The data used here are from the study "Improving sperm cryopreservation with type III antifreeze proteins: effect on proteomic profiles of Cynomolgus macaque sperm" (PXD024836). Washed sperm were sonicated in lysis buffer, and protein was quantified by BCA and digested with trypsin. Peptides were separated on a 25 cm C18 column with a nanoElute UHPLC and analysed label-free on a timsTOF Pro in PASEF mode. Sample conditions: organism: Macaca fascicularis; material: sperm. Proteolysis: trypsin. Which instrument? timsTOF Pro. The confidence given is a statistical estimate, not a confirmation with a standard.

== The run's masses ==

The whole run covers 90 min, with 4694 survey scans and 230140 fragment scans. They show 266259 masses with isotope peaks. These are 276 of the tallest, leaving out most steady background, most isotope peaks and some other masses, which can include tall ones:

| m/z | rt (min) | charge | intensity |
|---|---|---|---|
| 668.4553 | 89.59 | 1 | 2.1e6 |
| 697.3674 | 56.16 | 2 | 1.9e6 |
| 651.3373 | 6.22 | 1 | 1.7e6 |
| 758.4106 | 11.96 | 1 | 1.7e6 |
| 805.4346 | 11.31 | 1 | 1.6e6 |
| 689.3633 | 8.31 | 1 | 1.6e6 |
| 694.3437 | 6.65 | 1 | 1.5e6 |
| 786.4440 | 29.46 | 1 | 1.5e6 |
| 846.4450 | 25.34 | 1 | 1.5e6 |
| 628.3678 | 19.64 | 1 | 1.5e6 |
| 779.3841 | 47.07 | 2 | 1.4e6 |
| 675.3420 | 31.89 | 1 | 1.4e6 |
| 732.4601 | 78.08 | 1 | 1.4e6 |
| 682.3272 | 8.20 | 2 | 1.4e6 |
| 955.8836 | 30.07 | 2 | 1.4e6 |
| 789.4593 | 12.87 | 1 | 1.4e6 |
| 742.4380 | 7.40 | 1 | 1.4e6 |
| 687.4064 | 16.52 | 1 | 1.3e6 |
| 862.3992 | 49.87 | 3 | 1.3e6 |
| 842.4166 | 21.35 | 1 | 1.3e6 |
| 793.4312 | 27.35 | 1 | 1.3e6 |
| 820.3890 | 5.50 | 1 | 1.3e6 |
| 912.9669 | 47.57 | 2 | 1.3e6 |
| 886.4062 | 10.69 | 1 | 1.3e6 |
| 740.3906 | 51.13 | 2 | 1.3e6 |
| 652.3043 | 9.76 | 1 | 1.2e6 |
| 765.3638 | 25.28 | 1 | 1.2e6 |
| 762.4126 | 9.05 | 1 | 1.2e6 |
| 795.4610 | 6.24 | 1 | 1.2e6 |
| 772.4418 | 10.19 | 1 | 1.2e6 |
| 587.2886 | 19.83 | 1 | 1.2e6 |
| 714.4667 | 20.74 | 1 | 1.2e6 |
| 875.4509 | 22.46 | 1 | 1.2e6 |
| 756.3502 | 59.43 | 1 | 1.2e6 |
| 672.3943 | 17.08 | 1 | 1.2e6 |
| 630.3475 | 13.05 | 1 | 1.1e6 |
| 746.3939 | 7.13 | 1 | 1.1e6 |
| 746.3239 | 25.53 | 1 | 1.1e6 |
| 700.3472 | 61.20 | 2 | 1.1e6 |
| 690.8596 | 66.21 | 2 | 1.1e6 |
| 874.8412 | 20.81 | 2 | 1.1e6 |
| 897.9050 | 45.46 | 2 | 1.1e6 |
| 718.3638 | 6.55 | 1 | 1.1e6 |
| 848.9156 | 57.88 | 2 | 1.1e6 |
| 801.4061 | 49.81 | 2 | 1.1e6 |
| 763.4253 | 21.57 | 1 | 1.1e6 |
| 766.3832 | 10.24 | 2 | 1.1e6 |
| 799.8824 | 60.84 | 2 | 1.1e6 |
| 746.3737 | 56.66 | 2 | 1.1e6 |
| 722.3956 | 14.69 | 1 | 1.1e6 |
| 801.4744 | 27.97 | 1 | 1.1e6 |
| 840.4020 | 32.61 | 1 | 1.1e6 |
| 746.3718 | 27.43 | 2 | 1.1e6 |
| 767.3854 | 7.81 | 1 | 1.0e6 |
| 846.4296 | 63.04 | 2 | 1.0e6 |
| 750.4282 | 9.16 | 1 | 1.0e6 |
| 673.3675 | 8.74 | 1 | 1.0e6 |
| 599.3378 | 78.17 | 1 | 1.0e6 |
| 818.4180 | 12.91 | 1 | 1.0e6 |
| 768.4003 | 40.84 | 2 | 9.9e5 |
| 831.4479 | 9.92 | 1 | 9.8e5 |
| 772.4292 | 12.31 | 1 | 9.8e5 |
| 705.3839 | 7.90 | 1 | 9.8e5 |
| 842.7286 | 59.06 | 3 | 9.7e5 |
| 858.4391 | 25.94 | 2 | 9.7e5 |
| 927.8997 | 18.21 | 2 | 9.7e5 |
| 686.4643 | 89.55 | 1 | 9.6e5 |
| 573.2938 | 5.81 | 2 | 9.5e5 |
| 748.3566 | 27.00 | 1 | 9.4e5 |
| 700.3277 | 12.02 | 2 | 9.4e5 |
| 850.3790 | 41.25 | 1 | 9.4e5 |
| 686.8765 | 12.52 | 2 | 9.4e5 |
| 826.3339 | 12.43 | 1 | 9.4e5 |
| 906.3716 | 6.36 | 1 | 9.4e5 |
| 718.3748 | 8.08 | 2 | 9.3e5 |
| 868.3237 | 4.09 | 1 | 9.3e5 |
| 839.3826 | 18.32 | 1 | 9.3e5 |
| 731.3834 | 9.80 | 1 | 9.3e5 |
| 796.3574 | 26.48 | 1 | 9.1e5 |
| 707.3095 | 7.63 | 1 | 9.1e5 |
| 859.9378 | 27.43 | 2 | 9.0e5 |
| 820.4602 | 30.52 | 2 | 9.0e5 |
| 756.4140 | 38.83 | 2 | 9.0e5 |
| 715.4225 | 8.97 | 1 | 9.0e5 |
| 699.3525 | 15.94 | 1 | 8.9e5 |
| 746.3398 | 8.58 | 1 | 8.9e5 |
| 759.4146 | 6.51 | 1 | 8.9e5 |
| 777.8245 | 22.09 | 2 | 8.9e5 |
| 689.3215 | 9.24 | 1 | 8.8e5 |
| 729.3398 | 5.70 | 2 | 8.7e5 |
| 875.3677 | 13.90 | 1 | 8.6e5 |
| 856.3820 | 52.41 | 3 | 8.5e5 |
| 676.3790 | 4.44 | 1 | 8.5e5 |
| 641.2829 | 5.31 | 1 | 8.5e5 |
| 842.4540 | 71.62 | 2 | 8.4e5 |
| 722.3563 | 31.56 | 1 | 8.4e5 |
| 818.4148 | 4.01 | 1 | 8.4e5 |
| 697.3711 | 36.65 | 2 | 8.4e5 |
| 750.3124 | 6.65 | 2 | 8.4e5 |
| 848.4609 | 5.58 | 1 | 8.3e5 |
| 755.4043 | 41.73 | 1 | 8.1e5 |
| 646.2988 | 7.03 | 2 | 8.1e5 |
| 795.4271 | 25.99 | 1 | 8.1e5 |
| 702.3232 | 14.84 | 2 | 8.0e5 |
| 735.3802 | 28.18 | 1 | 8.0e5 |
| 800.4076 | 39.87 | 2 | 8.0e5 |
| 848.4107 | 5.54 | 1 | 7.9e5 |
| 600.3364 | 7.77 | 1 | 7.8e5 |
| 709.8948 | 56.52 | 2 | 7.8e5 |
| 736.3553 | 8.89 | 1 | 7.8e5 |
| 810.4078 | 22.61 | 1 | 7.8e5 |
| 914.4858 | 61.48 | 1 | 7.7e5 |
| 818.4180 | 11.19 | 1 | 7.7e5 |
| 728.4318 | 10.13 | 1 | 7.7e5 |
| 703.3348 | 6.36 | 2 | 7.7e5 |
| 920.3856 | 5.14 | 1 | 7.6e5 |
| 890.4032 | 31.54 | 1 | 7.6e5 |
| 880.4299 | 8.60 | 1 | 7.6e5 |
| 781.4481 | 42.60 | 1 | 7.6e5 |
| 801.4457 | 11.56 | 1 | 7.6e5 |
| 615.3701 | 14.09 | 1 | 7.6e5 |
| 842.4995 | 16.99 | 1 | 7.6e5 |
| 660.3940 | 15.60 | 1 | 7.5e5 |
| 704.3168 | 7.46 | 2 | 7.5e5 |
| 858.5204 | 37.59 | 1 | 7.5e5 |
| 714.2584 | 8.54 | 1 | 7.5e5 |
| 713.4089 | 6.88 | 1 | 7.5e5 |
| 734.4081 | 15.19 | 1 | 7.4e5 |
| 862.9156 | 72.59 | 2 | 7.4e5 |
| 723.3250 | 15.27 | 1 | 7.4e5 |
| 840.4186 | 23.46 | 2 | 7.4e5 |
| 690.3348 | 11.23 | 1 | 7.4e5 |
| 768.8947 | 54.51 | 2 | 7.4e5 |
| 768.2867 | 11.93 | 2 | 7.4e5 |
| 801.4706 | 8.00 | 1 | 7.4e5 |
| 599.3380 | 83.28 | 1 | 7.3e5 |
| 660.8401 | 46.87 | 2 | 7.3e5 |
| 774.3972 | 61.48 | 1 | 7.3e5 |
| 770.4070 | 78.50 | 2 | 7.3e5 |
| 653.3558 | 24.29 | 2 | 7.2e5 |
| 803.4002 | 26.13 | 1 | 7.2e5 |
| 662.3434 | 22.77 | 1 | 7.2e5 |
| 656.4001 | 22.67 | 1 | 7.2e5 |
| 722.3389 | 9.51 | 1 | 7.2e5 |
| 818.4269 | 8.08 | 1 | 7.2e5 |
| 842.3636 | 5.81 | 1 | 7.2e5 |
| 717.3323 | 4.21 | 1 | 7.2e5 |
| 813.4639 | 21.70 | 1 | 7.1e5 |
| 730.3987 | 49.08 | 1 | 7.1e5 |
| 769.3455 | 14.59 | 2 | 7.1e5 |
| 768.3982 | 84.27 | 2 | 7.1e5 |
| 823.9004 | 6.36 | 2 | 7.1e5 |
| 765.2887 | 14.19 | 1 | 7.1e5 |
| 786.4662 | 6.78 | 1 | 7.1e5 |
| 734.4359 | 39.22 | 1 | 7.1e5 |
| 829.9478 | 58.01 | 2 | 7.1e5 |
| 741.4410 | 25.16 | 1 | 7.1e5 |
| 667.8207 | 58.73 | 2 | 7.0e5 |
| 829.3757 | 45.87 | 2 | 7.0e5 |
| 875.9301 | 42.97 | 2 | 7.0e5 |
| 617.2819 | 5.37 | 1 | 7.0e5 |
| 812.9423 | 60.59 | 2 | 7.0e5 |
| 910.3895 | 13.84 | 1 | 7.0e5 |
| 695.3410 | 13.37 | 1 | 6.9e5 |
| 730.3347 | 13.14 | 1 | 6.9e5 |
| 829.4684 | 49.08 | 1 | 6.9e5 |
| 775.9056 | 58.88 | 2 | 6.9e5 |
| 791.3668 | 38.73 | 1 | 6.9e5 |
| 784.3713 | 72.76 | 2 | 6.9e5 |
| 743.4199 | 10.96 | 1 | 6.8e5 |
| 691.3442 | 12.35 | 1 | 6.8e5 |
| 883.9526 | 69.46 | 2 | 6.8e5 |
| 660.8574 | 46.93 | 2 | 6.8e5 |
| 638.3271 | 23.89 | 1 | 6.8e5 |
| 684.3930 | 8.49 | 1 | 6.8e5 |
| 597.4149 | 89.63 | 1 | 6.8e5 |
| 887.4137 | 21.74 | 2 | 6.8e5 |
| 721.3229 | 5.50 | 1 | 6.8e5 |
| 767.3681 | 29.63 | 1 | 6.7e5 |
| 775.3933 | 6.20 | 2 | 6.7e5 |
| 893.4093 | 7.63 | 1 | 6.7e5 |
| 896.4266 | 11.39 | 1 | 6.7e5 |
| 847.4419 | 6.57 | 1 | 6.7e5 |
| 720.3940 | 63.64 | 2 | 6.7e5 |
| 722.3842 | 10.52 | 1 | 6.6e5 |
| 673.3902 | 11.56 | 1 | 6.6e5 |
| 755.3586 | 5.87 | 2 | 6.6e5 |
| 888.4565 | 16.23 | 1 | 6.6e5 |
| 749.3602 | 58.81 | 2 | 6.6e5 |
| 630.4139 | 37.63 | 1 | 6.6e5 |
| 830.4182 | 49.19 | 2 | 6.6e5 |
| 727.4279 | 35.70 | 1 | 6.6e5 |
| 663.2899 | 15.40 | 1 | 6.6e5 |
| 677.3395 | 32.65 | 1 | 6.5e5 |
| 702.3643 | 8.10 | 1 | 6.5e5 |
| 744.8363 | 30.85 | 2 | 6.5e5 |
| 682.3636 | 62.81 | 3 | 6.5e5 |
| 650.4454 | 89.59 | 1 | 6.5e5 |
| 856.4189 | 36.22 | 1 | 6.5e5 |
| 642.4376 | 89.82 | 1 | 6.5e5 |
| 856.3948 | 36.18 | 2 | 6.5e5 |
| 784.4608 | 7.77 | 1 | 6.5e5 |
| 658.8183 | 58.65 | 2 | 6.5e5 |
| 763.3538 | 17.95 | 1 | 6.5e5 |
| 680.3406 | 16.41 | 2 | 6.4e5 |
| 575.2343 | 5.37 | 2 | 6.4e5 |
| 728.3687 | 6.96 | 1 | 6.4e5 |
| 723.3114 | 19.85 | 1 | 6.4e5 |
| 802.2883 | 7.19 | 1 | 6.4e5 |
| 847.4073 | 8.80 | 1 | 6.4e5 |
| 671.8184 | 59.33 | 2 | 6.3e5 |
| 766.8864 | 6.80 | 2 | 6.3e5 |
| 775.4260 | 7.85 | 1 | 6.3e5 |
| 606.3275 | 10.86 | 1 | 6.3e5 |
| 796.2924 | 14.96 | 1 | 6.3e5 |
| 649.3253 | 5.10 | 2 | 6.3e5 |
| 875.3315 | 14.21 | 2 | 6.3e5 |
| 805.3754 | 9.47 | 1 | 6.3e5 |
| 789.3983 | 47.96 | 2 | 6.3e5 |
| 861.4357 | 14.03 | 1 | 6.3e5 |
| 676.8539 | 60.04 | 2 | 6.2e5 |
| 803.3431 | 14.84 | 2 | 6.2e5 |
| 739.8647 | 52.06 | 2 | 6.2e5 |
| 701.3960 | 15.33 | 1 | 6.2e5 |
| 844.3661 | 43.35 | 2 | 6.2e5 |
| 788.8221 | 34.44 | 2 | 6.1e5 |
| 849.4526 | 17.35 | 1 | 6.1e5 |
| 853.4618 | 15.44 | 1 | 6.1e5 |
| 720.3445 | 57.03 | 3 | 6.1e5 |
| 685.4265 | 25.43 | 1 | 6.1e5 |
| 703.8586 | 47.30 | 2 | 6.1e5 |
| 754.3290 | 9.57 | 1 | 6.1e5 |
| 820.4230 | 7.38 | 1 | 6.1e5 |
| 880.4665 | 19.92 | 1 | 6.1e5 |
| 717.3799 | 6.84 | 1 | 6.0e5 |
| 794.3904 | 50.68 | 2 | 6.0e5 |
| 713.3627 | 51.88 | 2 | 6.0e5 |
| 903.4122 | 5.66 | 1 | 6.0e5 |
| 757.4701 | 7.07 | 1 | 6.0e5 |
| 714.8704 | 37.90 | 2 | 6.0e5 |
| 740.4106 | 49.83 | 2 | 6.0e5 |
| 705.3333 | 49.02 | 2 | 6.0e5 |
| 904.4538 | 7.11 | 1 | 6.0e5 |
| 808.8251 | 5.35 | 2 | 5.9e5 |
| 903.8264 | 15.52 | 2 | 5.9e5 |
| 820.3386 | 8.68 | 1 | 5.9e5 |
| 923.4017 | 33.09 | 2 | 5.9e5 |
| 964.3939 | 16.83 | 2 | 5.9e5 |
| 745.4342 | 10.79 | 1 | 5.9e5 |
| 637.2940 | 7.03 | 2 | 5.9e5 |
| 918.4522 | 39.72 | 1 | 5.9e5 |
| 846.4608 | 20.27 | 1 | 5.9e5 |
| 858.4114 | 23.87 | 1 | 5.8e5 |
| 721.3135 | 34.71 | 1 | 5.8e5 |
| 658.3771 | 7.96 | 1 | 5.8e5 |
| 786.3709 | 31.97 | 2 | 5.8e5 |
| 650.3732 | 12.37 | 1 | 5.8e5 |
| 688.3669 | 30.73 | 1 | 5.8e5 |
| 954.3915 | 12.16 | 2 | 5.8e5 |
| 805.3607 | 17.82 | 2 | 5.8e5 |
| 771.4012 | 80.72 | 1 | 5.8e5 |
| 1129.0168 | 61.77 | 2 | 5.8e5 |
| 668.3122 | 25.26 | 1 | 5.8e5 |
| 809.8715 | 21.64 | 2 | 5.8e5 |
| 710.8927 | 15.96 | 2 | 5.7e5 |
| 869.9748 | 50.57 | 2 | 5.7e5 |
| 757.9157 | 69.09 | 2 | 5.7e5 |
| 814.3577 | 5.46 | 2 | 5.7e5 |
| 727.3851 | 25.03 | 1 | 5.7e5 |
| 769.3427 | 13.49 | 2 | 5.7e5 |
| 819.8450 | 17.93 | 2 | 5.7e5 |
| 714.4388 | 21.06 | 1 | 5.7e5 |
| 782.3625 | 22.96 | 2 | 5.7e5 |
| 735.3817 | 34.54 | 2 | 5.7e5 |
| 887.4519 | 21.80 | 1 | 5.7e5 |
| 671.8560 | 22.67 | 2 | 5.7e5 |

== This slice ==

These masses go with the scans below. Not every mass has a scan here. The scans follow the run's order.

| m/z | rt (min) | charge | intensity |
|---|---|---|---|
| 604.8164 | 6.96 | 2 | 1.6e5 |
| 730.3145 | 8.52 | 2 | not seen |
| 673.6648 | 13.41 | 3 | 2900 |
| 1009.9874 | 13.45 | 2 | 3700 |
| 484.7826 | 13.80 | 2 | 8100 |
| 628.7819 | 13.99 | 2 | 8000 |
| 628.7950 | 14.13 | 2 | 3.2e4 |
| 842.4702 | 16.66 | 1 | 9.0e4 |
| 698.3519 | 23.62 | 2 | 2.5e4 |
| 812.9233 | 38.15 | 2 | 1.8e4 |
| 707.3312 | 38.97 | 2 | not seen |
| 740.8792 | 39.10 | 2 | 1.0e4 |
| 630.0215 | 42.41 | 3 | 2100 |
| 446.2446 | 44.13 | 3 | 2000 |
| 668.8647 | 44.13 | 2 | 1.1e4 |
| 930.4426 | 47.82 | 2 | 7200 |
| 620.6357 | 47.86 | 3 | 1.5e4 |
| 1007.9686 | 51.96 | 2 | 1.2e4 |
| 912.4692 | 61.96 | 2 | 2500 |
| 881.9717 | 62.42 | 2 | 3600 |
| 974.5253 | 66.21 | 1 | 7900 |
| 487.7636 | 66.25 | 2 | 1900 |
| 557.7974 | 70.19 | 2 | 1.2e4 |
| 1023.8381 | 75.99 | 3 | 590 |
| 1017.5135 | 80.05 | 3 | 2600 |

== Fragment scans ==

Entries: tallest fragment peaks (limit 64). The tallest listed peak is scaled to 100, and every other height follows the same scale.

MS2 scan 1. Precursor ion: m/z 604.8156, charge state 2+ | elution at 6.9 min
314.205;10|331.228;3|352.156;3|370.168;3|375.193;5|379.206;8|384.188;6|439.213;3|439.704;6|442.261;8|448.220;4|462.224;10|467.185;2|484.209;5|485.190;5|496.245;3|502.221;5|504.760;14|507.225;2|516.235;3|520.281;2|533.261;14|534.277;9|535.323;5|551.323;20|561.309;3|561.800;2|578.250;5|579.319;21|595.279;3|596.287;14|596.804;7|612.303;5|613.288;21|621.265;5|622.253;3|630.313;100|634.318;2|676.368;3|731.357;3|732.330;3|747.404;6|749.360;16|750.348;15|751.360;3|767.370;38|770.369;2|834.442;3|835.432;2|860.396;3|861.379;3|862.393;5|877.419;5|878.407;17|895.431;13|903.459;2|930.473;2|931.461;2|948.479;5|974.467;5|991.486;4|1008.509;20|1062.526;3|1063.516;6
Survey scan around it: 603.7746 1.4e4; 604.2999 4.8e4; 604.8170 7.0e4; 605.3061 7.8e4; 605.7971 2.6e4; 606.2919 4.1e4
Interpretation: SILQHPASNNK [99%]
Annotation:
375.193,y3 +NNK
462.224,y4 +S
533.261,y5 +A
630.313,y6 +P
767.370,y7 +H
384.188,y7^2+
895.431,y8 +Q
448.220,y8^2+
1008.509,y9 +L
504.760,y9^2+
561.309,y10^2+ +I
314.205,b3 +SIL
442.261,b4 +Q
579.319,b5 +H
676.368,b6 +P
747.404,b7 +A
834.442,b8 +S
948.479,b9 +N
1062.526,b10 +N
516.235,y5-NH3
612.303,y6-H2O
613.288,y6-NH3
749.360,y7-H2O
750.348,y7-NH3
877.419,y8-H2O
878.407,y8-NH3
439.213,y8-H2O^2+
439.704,y8-NH3^2+
991.486,y9-NH3
496.245,y9-NH3^2+
930.473,b9-H2O
931.461,b9-NH3
551.323,a5
370.168,internal PASN
379.206,internal LQH
484.209,internal PASNN

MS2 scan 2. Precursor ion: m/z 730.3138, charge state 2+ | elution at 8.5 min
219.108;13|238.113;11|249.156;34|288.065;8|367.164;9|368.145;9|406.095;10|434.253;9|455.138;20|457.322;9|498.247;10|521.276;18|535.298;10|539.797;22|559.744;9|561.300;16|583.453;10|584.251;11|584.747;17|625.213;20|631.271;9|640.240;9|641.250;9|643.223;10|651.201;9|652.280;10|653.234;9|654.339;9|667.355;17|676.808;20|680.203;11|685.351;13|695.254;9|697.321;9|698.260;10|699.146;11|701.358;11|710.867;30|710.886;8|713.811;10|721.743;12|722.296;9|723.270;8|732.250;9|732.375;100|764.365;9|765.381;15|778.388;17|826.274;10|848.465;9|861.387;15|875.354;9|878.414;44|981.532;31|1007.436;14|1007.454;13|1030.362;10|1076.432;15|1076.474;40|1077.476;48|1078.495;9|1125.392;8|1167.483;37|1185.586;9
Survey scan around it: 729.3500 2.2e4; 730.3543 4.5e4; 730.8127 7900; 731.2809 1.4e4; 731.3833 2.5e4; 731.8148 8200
Interpretation: unknown

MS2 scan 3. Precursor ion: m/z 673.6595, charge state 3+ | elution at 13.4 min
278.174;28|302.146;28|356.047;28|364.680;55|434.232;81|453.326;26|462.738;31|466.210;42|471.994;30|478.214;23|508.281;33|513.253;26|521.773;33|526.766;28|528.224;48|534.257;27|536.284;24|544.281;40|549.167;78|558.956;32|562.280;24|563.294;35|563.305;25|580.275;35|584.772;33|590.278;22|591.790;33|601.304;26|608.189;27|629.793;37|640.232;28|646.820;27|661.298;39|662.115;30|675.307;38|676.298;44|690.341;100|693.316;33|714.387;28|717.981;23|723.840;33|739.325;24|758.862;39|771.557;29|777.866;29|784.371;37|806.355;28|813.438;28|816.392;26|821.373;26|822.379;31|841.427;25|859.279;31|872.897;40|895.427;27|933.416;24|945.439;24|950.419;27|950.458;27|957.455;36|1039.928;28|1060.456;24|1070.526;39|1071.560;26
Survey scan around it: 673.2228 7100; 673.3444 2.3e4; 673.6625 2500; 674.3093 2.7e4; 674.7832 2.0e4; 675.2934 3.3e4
Interpretation: LQDKDQLTQQMQQGTTR [25%]
Annotation:
434.232,y4
690.341,y6 +QQ
364.680,b6^2+
841.427,b7 +L
544.281,y5-H2O
758.862,y13-H2O^2+
462.738,b8-H2O^2+
526.766,b9-H2O^2+
784.371,b13-H2O^2+

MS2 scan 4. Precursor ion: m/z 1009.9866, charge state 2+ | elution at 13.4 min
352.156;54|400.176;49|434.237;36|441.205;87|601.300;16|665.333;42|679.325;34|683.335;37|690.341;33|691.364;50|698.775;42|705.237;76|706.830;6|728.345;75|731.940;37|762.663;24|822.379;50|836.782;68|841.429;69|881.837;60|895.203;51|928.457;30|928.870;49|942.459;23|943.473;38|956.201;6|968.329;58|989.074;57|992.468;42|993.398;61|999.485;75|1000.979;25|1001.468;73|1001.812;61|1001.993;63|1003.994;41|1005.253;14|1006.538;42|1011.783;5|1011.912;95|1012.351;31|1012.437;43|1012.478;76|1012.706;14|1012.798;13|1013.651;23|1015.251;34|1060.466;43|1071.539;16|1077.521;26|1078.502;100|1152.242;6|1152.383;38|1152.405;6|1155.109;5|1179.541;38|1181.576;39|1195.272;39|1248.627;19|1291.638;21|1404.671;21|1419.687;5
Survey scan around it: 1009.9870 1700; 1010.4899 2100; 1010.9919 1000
Interpretation: LQDKDQLTQQMQQGTTR [55%]
Annotation:
434.237,y4
690.341,y6 +QQ
1077.521,y9 +QQM
1291.638,y11 +LT
1419.687,y12 +Q
728.345,b6
841.429,b7 +L
665.333,b11^2+
1060.466,y9-NH3
1181.576,b10-NH3
1000.979,precursor-H2O^2+
1001.468,precursor-NH3^2+

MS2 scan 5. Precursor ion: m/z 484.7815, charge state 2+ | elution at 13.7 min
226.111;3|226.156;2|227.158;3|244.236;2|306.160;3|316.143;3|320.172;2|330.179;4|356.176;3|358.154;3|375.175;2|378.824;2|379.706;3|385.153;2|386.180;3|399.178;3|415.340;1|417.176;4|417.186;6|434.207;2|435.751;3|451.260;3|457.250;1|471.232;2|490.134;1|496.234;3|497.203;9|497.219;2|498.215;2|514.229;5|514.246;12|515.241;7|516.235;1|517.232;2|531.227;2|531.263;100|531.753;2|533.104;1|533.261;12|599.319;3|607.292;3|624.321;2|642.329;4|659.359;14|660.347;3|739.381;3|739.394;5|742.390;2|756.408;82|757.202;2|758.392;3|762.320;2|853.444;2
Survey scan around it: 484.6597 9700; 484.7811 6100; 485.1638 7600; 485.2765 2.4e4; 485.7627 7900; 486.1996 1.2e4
Interpretation: VLPKPQMR [95%]
Annotation:
306.160,y2 +MR
531.263,y4 +PQ
659.359,y5 +K
756.408,y6 +P
417.186,y3-NH3
514.246,y4-NH3
642.329,y5-NH3
739.394,y6-NH3
226.156,internal PK

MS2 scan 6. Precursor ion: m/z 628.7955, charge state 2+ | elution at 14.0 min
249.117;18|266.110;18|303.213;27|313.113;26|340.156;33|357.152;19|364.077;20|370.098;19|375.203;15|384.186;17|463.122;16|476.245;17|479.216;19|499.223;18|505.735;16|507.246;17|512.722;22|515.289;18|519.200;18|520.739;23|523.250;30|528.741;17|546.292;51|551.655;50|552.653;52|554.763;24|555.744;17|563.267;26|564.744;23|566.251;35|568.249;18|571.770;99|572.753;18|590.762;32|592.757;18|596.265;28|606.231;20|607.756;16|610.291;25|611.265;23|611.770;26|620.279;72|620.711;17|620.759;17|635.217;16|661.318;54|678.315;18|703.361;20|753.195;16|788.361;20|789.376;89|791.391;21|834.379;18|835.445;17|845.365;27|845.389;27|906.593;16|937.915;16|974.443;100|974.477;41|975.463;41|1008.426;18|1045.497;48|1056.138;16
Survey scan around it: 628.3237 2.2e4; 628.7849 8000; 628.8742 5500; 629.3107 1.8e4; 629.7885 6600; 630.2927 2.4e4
Interpretation: NPAGQQDQDRK [99%]
Annotation:
303.213,y2 +RK
546.292,y4 +QD
661.318,y5 +D
789.376,y6 +Q
974.443,y8 +GQ
1045.497,y9 +A
523.250,y9^2+
571.770,y10^2+ +P
340.156,b4
596.265,b6 +QQ
555.744,b10^2+
479.216,y8-NH3^2+
563.267,y10-NH3^2+
266.110,b3-NH3
620.279,precursor-NH3^2+

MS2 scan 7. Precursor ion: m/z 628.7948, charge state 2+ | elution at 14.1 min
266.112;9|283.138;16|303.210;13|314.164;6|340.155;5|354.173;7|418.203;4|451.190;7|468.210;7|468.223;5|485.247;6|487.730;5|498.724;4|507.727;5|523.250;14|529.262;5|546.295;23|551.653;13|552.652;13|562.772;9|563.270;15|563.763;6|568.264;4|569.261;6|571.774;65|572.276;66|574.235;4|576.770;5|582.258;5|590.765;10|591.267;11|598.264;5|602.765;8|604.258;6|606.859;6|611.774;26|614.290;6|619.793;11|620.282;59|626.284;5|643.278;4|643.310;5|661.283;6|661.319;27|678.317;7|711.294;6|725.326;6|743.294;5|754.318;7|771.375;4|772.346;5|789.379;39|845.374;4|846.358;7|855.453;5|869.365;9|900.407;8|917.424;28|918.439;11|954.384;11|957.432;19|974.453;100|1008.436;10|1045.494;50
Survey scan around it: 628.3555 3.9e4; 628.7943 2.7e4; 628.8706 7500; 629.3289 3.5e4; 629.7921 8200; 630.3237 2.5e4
The same precursor as scan 6 and at about the same time. Shared peaks include that scan's y2, y4, y5, y6, y8, y9, y9^2+ and y10^2+.
Interpretation: NPAGQQDQDRK [99%]
Annotation:
303.210,y2 +RK
546.295,y4 +QD
661.319,y5 +D
789.379,y6 +Q
917.424,y7 +Q
974.453,y8 +G
487.730,y8^2+
1045.494,y9 +A
523.250,y9^2+
571.774,y10^2+ +P
283.138,b3 +NPA
340.155,b4 +G
468.223,b5 +Q
711.294,b7 +QD
954.384,b9 +QD
529.262,y4-NH3
643.310,y5-H2O
771.375,y6-H2O
772.346,y6-NH3
900.407,y7-NH3
957.432,y8-NH3
562.772,y10-H2O^2+
563.270,y10-NH3^2+
266.112,b3-NH3
451.190,b5-NH3
619.793,precursor-H2O^2+
620.282,precursor-NH3^2+
354.173,internal PAGQ
572.276,y10^2+ isotope

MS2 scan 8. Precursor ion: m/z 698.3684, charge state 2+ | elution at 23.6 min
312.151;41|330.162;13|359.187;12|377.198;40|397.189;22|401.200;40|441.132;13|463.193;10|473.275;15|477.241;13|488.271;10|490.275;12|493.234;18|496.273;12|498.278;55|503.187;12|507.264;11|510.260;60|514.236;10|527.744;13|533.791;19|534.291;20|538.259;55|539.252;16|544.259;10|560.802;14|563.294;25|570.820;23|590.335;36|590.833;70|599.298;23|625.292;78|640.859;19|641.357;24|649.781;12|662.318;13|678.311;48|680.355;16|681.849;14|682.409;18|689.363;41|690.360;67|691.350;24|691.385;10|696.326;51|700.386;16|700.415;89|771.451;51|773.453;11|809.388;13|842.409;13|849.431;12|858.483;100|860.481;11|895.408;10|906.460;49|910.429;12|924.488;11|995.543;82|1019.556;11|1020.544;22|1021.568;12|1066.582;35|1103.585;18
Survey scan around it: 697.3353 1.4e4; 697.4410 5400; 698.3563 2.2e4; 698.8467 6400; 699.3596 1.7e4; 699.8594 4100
Interpretation: DTLAHSAPLLTEK [99%]
Annotation:
377.198,y3 +TEK
490.275,y4 +L
700.415,y6 +PL
771.451,y7 +A
858.483,y8 +S
995.543,y9 +H
498.278,y9^2+
1066.582,y10 +A
533.791,y10^2+
590.335,y11^2+ +L
640.859,y12^2+ +T
330.162,b3 +DTL
401.200,b4 +A
538.259,b5 +H
625.292,b6 +S
696.326,b7 +A
397.189,b8^2+ +P
906.460,b9 +L
1019.556,b10 +L
560.802,b11^2+ +T
359.187,y3-H2O
682.409,y6-H2O
312.151,b3-H2O
678.311,b7-H2O
510.260,a5
689.363,precursor-H2O^2+
534.291,y10^2+ isotope
641.357,y12^2+ isotope

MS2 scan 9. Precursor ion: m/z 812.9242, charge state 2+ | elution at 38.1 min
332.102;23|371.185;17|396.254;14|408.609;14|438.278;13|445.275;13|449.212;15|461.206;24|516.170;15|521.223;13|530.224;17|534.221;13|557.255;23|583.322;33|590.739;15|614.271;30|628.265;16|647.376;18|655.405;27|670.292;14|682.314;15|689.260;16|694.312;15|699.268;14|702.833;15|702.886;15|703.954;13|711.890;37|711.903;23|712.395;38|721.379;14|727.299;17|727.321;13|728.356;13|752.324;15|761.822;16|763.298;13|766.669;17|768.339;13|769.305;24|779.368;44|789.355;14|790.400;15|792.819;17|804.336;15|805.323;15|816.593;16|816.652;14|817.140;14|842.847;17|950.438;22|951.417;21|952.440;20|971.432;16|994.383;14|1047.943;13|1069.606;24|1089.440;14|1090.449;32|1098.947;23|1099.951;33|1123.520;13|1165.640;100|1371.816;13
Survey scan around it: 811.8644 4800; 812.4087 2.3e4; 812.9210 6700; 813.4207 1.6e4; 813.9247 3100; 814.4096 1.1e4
Interpretation: SDEKPGIGGEPLLGQK [75%]
Annotation:
445.275,y4
655.405,y6 +PL
1165.640,y12
583.322,y12^2+
647.376,y13^2+ +K
711.903,y14^2+ +E
332.102,b3 +SDE
557.255,b5 +KP
614.271,b6 +G
702.886,y14-H2O^2+
952.440,b10-H2O
396.254,internal KPGI

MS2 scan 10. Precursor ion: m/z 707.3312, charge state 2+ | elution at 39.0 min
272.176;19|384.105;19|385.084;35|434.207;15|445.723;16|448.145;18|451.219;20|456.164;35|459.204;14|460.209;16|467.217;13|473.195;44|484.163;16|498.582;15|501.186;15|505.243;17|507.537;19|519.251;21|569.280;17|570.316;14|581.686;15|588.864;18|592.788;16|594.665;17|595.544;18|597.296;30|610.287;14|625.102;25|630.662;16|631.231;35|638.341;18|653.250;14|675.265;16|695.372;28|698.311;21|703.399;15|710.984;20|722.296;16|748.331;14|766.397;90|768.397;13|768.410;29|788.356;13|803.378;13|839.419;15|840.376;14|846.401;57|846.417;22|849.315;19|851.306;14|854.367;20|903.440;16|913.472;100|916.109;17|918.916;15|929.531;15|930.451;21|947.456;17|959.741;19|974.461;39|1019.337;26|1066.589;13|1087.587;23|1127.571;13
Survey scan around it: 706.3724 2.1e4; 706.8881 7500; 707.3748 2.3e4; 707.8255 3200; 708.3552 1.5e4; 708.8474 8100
Interpretation: DGNDVFAVYNATK [65%]
Annotation:
695.372,y6
766.397,y7 +A
913.472,y8 +F
1127.571,y10 +DV
501.186,b5
484.163,b5-NH3
631.231,b6-NH3
473.195,a5

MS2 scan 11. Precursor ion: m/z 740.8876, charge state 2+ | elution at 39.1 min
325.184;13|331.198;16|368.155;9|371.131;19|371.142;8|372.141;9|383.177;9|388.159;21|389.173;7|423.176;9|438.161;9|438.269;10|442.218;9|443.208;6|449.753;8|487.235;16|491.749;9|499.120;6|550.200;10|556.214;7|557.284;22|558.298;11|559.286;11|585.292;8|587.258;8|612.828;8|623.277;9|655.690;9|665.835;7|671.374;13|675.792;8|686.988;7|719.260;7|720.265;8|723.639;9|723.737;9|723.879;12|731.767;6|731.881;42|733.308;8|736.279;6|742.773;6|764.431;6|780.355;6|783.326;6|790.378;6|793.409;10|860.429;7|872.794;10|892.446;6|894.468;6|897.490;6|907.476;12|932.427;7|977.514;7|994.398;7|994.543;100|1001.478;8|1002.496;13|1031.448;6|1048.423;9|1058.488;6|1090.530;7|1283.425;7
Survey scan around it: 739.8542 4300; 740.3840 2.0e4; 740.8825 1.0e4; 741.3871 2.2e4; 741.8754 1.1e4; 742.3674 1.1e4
Interpretation: QQMVPVQLPEPSK [99%]
Annotation:
557.284,y5
897.490,y8 +VQL
994.543,y9 +P
612.828,y11^2+ +MV
388.159,b3 +QQM
443.208,y4-NH3
977.514,y9-NH3
371.131,b3-NH3
731.881,precursor-H2O^2+
325.184,internal PVQ

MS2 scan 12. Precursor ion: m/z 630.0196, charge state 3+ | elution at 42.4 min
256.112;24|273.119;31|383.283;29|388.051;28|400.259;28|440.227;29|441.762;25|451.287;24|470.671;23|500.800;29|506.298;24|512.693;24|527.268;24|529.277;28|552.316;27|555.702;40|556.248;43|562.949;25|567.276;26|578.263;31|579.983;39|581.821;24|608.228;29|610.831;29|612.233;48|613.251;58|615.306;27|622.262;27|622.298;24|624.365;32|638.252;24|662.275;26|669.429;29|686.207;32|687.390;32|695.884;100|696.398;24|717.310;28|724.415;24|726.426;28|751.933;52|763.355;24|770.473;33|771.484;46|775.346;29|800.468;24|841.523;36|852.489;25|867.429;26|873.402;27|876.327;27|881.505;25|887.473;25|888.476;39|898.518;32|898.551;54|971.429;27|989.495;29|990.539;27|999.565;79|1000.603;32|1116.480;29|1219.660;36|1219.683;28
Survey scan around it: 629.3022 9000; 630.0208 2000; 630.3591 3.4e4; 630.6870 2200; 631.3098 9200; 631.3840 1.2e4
Interpretation: NASLIGLGYTQTLRPGVK [65%]
Annotation:
400.259,y4
669.429,y6 +LR
770.473,y7 +T
898.551,y8 +Q
1219.683,y11 +GYT
751.933,y14^2+ +IGL
273.119,b3 +NAS
726.426,b8
990.539,b10 +YT
881.505,y8-NH3

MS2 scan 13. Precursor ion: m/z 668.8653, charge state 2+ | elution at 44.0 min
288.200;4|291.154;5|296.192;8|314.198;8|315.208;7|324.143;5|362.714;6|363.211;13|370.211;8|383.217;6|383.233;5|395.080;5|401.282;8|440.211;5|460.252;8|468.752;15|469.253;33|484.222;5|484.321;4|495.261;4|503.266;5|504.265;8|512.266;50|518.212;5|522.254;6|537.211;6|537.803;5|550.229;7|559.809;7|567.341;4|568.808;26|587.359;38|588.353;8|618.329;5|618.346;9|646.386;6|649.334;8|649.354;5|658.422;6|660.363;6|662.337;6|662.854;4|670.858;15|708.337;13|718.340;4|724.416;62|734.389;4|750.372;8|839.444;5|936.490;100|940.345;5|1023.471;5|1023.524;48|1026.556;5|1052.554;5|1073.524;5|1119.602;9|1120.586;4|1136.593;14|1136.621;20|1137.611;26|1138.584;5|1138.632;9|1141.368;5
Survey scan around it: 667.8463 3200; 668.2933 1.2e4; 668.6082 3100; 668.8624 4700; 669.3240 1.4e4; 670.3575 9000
Interpretation: TVLSPDHWILR [99%]
Annotation:
288.200,y2 +LR
401.282,y3 +I
587.359,y4 +W
724.416,y5 +H
362.714,y5^2+
839.444,y6 +D
936.490,y7 +P
468.752,y7^2+
1023.524,y8 +S
512.266,y8^2+
1136.621,y9 +L
568.808,y9^2+
618.346,y10^2+ +V
750.372,b7
503.266,y8-H2O^2+
559.809,y9-H2O^2+
296.192,b3-H2O
324.143,internal HW

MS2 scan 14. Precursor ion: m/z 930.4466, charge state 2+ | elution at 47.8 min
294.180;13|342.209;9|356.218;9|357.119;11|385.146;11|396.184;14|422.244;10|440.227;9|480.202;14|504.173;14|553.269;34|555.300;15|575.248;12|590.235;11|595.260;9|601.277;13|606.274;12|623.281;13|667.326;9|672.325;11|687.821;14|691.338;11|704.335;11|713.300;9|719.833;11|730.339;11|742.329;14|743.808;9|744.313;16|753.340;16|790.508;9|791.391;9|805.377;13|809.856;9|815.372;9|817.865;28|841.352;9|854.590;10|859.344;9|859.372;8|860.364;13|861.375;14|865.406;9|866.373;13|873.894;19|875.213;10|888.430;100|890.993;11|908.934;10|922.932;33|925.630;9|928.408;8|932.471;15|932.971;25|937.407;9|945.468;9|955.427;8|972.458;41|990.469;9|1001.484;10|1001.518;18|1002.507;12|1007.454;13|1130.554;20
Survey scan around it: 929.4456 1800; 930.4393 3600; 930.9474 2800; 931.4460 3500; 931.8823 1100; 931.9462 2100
Interpretation: LLEMNEELPTHMQFK [99%]
Annotation:
294.180,y2 +FK
422.244,y3 +Q
553.269,y4 +M
791.391,y6 +TH
888.430,y7 +P
1001.518,y8 +L
1130.554,y9 +E
873.894,y14^2+
356.218,b3 +LLE
730.339,b6 +MNE
859.372,b7 +E
972.458,b8 +L
719.833,b12^2+
865.406,y14-NH3^2+
713.300,b6-NH3
955.427,b8-NH3
504.173,internal EMNE
595.260,internal PTHMQ
742.329,internal PTHMQF

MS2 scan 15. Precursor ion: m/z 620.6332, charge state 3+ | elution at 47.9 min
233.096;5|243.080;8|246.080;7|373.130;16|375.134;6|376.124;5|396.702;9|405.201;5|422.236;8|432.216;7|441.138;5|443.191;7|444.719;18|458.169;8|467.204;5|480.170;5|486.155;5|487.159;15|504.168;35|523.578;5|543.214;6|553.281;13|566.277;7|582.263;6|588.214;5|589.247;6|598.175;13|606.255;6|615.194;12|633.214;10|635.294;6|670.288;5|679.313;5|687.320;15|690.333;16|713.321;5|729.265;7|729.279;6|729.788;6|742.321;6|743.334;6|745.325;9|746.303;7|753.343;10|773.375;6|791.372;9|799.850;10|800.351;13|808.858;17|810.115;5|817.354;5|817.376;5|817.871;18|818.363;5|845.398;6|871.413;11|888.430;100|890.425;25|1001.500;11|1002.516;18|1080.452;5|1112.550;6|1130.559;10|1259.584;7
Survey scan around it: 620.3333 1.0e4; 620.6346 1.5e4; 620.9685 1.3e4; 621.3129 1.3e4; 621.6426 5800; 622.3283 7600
The same neutral mass as scan 14, in a different charge state and at about the same time. Shared peaks include that scan's y3, y4, y7, y8 and y9.
Interpretation: LLEMNEELPTHMQFK [99%]
Annotation:
422.236,y3 +QFK
553.281,y4 +M
690.333,y5 +H
791.372,y6 +T
888.430,y7 +P
444.719,y7^2+
1001.500,y8 +L
1130.559,y9 +E
1259.584,y10 +E
687.320,y11^2+ +N
817.376,y13^2+ +EM
405.201,y3-NH3
773.375,y6-H2O
871.413,y7-NH3
1112.550,y9-H2O
808.858,y13-NH3^2+
713.321,b6-NH3
373.130,internal NEE
467.204,internal PTHM
504.168,internal EMNE

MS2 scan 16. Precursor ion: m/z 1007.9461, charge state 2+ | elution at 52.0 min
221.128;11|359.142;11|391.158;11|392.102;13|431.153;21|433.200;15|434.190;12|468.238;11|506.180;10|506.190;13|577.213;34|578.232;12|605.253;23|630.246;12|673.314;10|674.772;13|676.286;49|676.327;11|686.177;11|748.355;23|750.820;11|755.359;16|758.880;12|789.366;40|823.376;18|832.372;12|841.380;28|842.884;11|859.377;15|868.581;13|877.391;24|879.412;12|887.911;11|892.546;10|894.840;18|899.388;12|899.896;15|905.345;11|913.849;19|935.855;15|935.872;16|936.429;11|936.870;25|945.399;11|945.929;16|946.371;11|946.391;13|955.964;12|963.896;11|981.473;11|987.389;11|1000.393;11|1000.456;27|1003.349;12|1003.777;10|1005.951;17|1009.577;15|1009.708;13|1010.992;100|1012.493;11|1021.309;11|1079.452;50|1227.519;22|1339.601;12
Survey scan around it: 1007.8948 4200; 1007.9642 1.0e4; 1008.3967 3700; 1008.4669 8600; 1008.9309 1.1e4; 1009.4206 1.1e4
Interpretation: AFDGDAVLFSDESEHFTK [90%]
Annotation:
748.355,y6
877.391,y7 +E
1079.452,y9 +SD
1339.601,y11 +LF
755.359,y13^2+ +AV
841.380,y15^2+ +GD
391.158,b4
506.190,b5 +D
577.213,b6 +A
676.286,b7 +V
789.366,b8 +L
936.429,b9 +F
859.377,y7-H2O
605.253,y10-NH3^2+
832.372,y15-H2O^2+
963.896,y17-NH3^2+

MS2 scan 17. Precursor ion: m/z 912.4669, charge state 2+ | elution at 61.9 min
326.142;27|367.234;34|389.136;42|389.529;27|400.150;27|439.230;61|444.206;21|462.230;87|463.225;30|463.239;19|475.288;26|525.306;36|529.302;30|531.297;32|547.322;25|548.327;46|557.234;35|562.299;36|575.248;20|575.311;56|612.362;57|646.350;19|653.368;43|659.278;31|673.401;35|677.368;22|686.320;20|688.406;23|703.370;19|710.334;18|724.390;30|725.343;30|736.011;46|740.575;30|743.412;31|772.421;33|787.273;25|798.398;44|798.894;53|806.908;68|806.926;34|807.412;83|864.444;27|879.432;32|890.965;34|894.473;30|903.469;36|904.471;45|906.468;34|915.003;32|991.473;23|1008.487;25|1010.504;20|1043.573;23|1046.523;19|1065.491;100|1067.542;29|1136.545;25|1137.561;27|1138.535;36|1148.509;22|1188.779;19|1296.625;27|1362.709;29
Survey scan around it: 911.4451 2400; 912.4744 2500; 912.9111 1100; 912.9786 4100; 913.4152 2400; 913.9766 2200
Interpretation: FSNIILAGGSTSFPGLDK [70%]
Annotation:
864.444,y8
1008.487,y10 +GS
1136.545,y12 +AG
1362.709,y14 +IL
462.230,b4
575.311,b5 +I
688.406,b6 +L
991.473,y10-NH3
547.322,a5
903.469,precursor-H2O^2+

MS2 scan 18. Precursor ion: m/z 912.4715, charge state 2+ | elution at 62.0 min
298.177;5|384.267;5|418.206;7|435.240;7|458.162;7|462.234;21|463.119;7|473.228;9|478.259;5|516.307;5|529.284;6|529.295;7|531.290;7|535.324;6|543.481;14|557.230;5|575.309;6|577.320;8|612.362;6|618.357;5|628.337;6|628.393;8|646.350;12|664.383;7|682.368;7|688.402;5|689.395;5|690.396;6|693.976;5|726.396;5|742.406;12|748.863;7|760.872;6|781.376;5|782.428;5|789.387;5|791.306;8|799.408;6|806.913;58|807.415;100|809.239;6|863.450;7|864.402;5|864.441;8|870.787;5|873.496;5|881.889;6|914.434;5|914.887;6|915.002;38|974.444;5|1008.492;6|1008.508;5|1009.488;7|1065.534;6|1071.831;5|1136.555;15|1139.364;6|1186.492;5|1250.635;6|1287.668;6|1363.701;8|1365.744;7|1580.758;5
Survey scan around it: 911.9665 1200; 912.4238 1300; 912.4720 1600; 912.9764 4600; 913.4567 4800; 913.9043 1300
Interpretation: FSNIILAGGSTSFPGLDK [90%]
Annotation:
529.295,y5
864.441,y8 +TSF
1008.492,y10 +GS
1065.534,y11 +G
1136.555,y12 +A
462.234,b4
575.309,b5 +I
688.402,b6 +L
873.496,b9 +AGG
742.406,b7-NH3
1009.488,y10 isotope

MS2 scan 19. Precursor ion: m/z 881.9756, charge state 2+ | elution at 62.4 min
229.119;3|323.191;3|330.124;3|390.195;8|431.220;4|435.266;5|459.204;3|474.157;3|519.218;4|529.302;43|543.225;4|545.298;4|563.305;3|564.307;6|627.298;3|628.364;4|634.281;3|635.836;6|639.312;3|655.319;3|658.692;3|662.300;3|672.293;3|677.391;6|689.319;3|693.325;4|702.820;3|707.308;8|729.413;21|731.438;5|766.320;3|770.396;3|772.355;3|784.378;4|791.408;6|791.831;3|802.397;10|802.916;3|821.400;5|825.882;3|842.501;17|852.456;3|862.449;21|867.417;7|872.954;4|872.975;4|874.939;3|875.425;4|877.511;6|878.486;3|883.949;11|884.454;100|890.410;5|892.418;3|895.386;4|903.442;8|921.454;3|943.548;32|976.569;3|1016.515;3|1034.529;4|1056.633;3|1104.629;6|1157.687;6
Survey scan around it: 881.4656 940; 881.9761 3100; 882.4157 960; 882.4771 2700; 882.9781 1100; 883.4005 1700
Interpretation: FLEDTTLTITVPAVSR [90%]
Annotation:
529.302,y5
628.364,y6 +V
729.413,y7 +T
842.501,y8 +I
943.548,y9 +T
1056.633,y10 +L
1157.687,y11 +T
390.195,b3 +FLE
707.308,b6 +DTT
921.454,b8 +LT
1034.529,b9 +I
689.319,b6-H2O
802.397,b7-H2O
903.442,b8-H2O
1016.515,b9-H2O
872.975,precursor-H2O^2+
459.204,internal LEDT

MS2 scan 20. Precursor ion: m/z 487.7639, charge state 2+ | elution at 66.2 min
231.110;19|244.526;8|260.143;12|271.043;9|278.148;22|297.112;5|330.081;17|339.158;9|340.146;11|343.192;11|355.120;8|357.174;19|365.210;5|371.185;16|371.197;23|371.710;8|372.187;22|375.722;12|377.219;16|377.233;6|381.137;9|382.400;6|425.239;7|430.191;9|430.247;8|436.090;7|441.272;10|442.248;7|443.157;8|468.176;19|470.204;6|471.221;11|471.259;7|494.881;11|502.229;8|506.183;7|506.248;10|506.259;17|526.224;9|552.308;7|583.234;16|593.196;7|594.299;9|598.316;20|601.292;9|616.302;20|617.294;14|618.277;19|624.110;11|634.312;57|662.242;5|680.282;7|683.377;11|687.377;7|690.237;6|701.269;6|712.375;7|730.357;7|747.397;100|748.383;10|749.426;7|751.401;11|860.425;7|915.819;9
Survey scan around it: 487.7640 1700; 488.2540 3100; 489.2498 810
Interpretation: GGLLQEVMK [99%]
Annotation:
278.148,y2 +MK
377.219,y3 +V
506.259,y4 +E
634.312,y5 +Q
747.397,y6 +L
598.316,b6
616.302,y5-H2O
617.294,y5-NH3
357.174,internal QEV

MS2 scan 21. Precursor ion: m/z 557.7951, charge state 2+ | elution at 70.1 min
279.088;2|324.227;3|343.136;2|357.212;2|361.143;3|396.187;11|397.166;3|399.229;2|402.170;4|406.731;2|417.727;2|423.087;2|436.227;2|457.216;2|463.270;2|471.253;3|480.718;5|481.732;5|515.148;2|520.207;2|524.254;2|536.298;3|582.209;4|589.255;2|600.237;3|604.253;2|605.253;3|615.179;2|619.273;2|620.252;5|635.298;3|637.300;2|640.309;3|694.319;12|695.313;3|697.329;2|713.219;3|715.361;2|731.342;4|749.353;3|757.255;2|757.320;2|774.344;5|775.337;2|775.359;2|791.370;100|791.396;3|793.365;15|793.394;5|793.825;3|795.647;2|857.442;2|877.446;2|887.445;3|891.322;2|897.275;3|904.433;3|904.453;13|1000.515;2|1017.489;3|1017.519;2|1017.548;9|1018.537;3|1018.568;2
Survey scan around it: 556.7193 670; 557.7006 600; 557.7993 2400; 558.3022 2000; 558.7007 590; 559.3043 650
Interpretation: PLLPGNSFNR [99%]
Annotation:
436.227,y3 +FNR
637.300,y5 +NS
694.319,y6 +G
791.370,y7 +P
396.187,y7^2+
904.453,y8 +L
1017.548,y9 +L
324.227,b3 +PLL
774.344,y7-NH3
1000.515,y9-NH3

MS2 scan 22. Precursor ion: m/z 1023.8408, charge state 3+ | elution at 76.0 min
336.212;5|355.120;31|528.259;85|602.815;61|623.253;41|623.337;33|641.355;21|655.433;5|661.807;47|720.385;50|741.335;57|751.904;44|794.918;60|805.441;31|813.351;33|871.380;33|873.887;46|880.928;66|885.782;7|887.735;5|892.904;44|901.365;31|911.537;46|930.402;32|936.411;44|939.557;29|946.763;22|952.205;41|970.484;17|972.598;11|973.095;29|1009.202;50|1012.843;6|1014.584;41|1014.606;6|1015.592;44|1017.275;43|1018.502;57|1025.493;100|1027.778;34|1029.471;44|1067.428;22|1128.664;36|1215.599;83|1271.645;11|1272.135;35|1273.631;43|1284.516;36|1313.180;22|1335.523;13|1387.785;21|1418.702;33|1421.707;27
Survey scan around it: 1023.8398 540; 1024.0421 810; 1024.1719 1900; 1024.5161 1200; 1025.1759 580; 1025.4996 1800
Interpretation: EVEAVIPDHC[Carbamidomethyl]IFASN[Deamidated]TSALPISEIAAVSK [50%]
Annotation:
1014.584,y10
794.918,y16^2+
1271.645,y24^2+
528.259,b5
641.355,b6 +I
892.904,b16^2+
936.411,b17^2+ +S
1418.702,b27^2+
623.337,b6-H2O
720.385,b7-H2O
623.253,internal PDHC[Carbamidomethyl]I
1015.592,y10 isotope

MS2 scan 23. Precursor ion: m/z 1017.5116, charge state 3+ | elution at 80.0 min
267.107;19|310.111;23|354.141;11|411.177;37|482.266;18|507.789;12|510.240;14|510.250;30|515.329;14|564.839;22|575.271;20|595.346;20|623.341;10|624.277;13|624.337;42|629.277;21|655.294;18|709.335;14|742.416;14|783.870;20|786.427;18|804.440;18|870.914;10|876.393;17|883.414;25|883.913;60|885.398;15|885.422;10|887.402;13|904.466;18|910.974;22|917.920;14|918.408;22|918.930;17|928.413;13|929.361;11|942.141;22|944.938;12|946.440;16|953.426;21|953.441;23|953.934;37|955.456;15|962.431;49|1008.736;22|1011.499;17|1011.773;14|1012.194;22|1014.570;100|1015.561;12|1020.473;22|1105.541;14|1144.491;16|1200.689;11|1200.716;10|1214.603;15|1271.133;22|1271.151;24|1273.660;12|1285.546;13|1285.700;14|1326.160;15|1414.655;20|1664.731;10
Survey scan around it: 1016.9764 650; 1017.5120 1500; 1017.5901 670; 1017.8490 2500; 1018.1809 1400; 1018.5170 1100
Interpretation: [Glu->pyro-Glu]-EVEAVIPDHC[Carbamidomethyl]IFASNTSALPISEIAAVSK [40%]
Annotation:
804.440,y8
1014.570,y10 +PI
507.789,y10^2+
1285.700,y13 +SAL
1214.603,y23^2+
1271.151,y24^2+ +I
904.466,y26^3+ +AV
411.177,b4
510.250,b5 +V
623.341,b6 +I
1664.731,b15
883.414,b16^2+ +T
962.431,b18^2+ +SA
786.427,y8-H2O
742.416,y15-NH3^2+
917.920,b17-H2O^2+
918.408,b17-NH3^2+
953.441,b18-H2O^2+
953.934,b18-NH3^2+
1011.499,precursor-H2O^3+

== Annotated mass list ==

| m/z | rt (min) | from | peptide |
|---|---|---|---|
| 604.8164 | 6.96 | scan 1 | SILQHPASNNK |
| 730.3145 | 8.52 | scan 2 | unassigned |
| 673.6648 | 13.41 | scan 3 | LQDKDQLTQQMQQGTTR (only a guess) |
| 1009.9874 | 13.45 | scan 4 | LQDKDQLTQQMQQGTTR (uncertain) |
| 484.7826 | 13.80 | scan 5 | VLPKPQMR |
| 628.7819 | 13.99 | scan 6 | NPAGQQDQDRK |
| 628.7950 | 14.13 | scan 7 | NPAGQQDQDRK |
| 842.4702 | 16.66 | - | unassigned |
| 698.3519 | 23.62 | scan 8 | DTLAHSAPLLTEK |
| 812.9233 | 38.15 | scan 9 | SDEKPGIGGEPLLGQK (uncertain) |
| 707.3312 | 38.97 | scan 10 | DGNDVFAVYNATK (uncertain) |
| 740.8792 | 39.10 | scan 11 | QQMVPVQLPEPSK |
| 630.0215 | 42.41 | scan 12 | NASLIGLGYTQTLRPGVK (uncertain) |
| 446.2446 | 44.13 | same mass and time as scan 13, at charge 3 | TVLSPDHWILR |
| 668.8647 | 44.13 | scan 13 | TVLSPDHWILR |
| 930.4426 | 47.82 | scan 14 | LLEMNEELPTHMQFK |
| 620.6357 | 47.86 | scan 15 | LLEMNEELPTHMQFK |
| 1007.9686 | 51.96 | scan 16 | AFDGDAVLFSDESEHFTK |
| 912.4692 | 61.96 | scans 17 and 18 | FSNIILAGGSTSFPGLDK |
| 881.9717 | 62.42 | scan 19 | FLEDTTLTITVPAVSR |
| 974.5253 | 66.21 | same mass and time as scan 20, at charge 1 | GGLLQEVMK |
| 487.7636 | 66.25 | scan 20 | GGLLQEVMK |
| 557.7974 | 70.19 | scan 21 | PLLPGNSFNR |
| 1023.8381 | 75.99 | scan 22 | EVEAVIPDHC[Carbamidomethyl]IFASN[Deamidated]TSALPISEIAAVSK (only a guess) |
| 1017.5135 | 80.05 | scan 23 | [Glu->pyro-Glu]-EVEAVIPDHC[Carbamidomethyl]IFASNTSALPISEIAAVSK (only a guess) |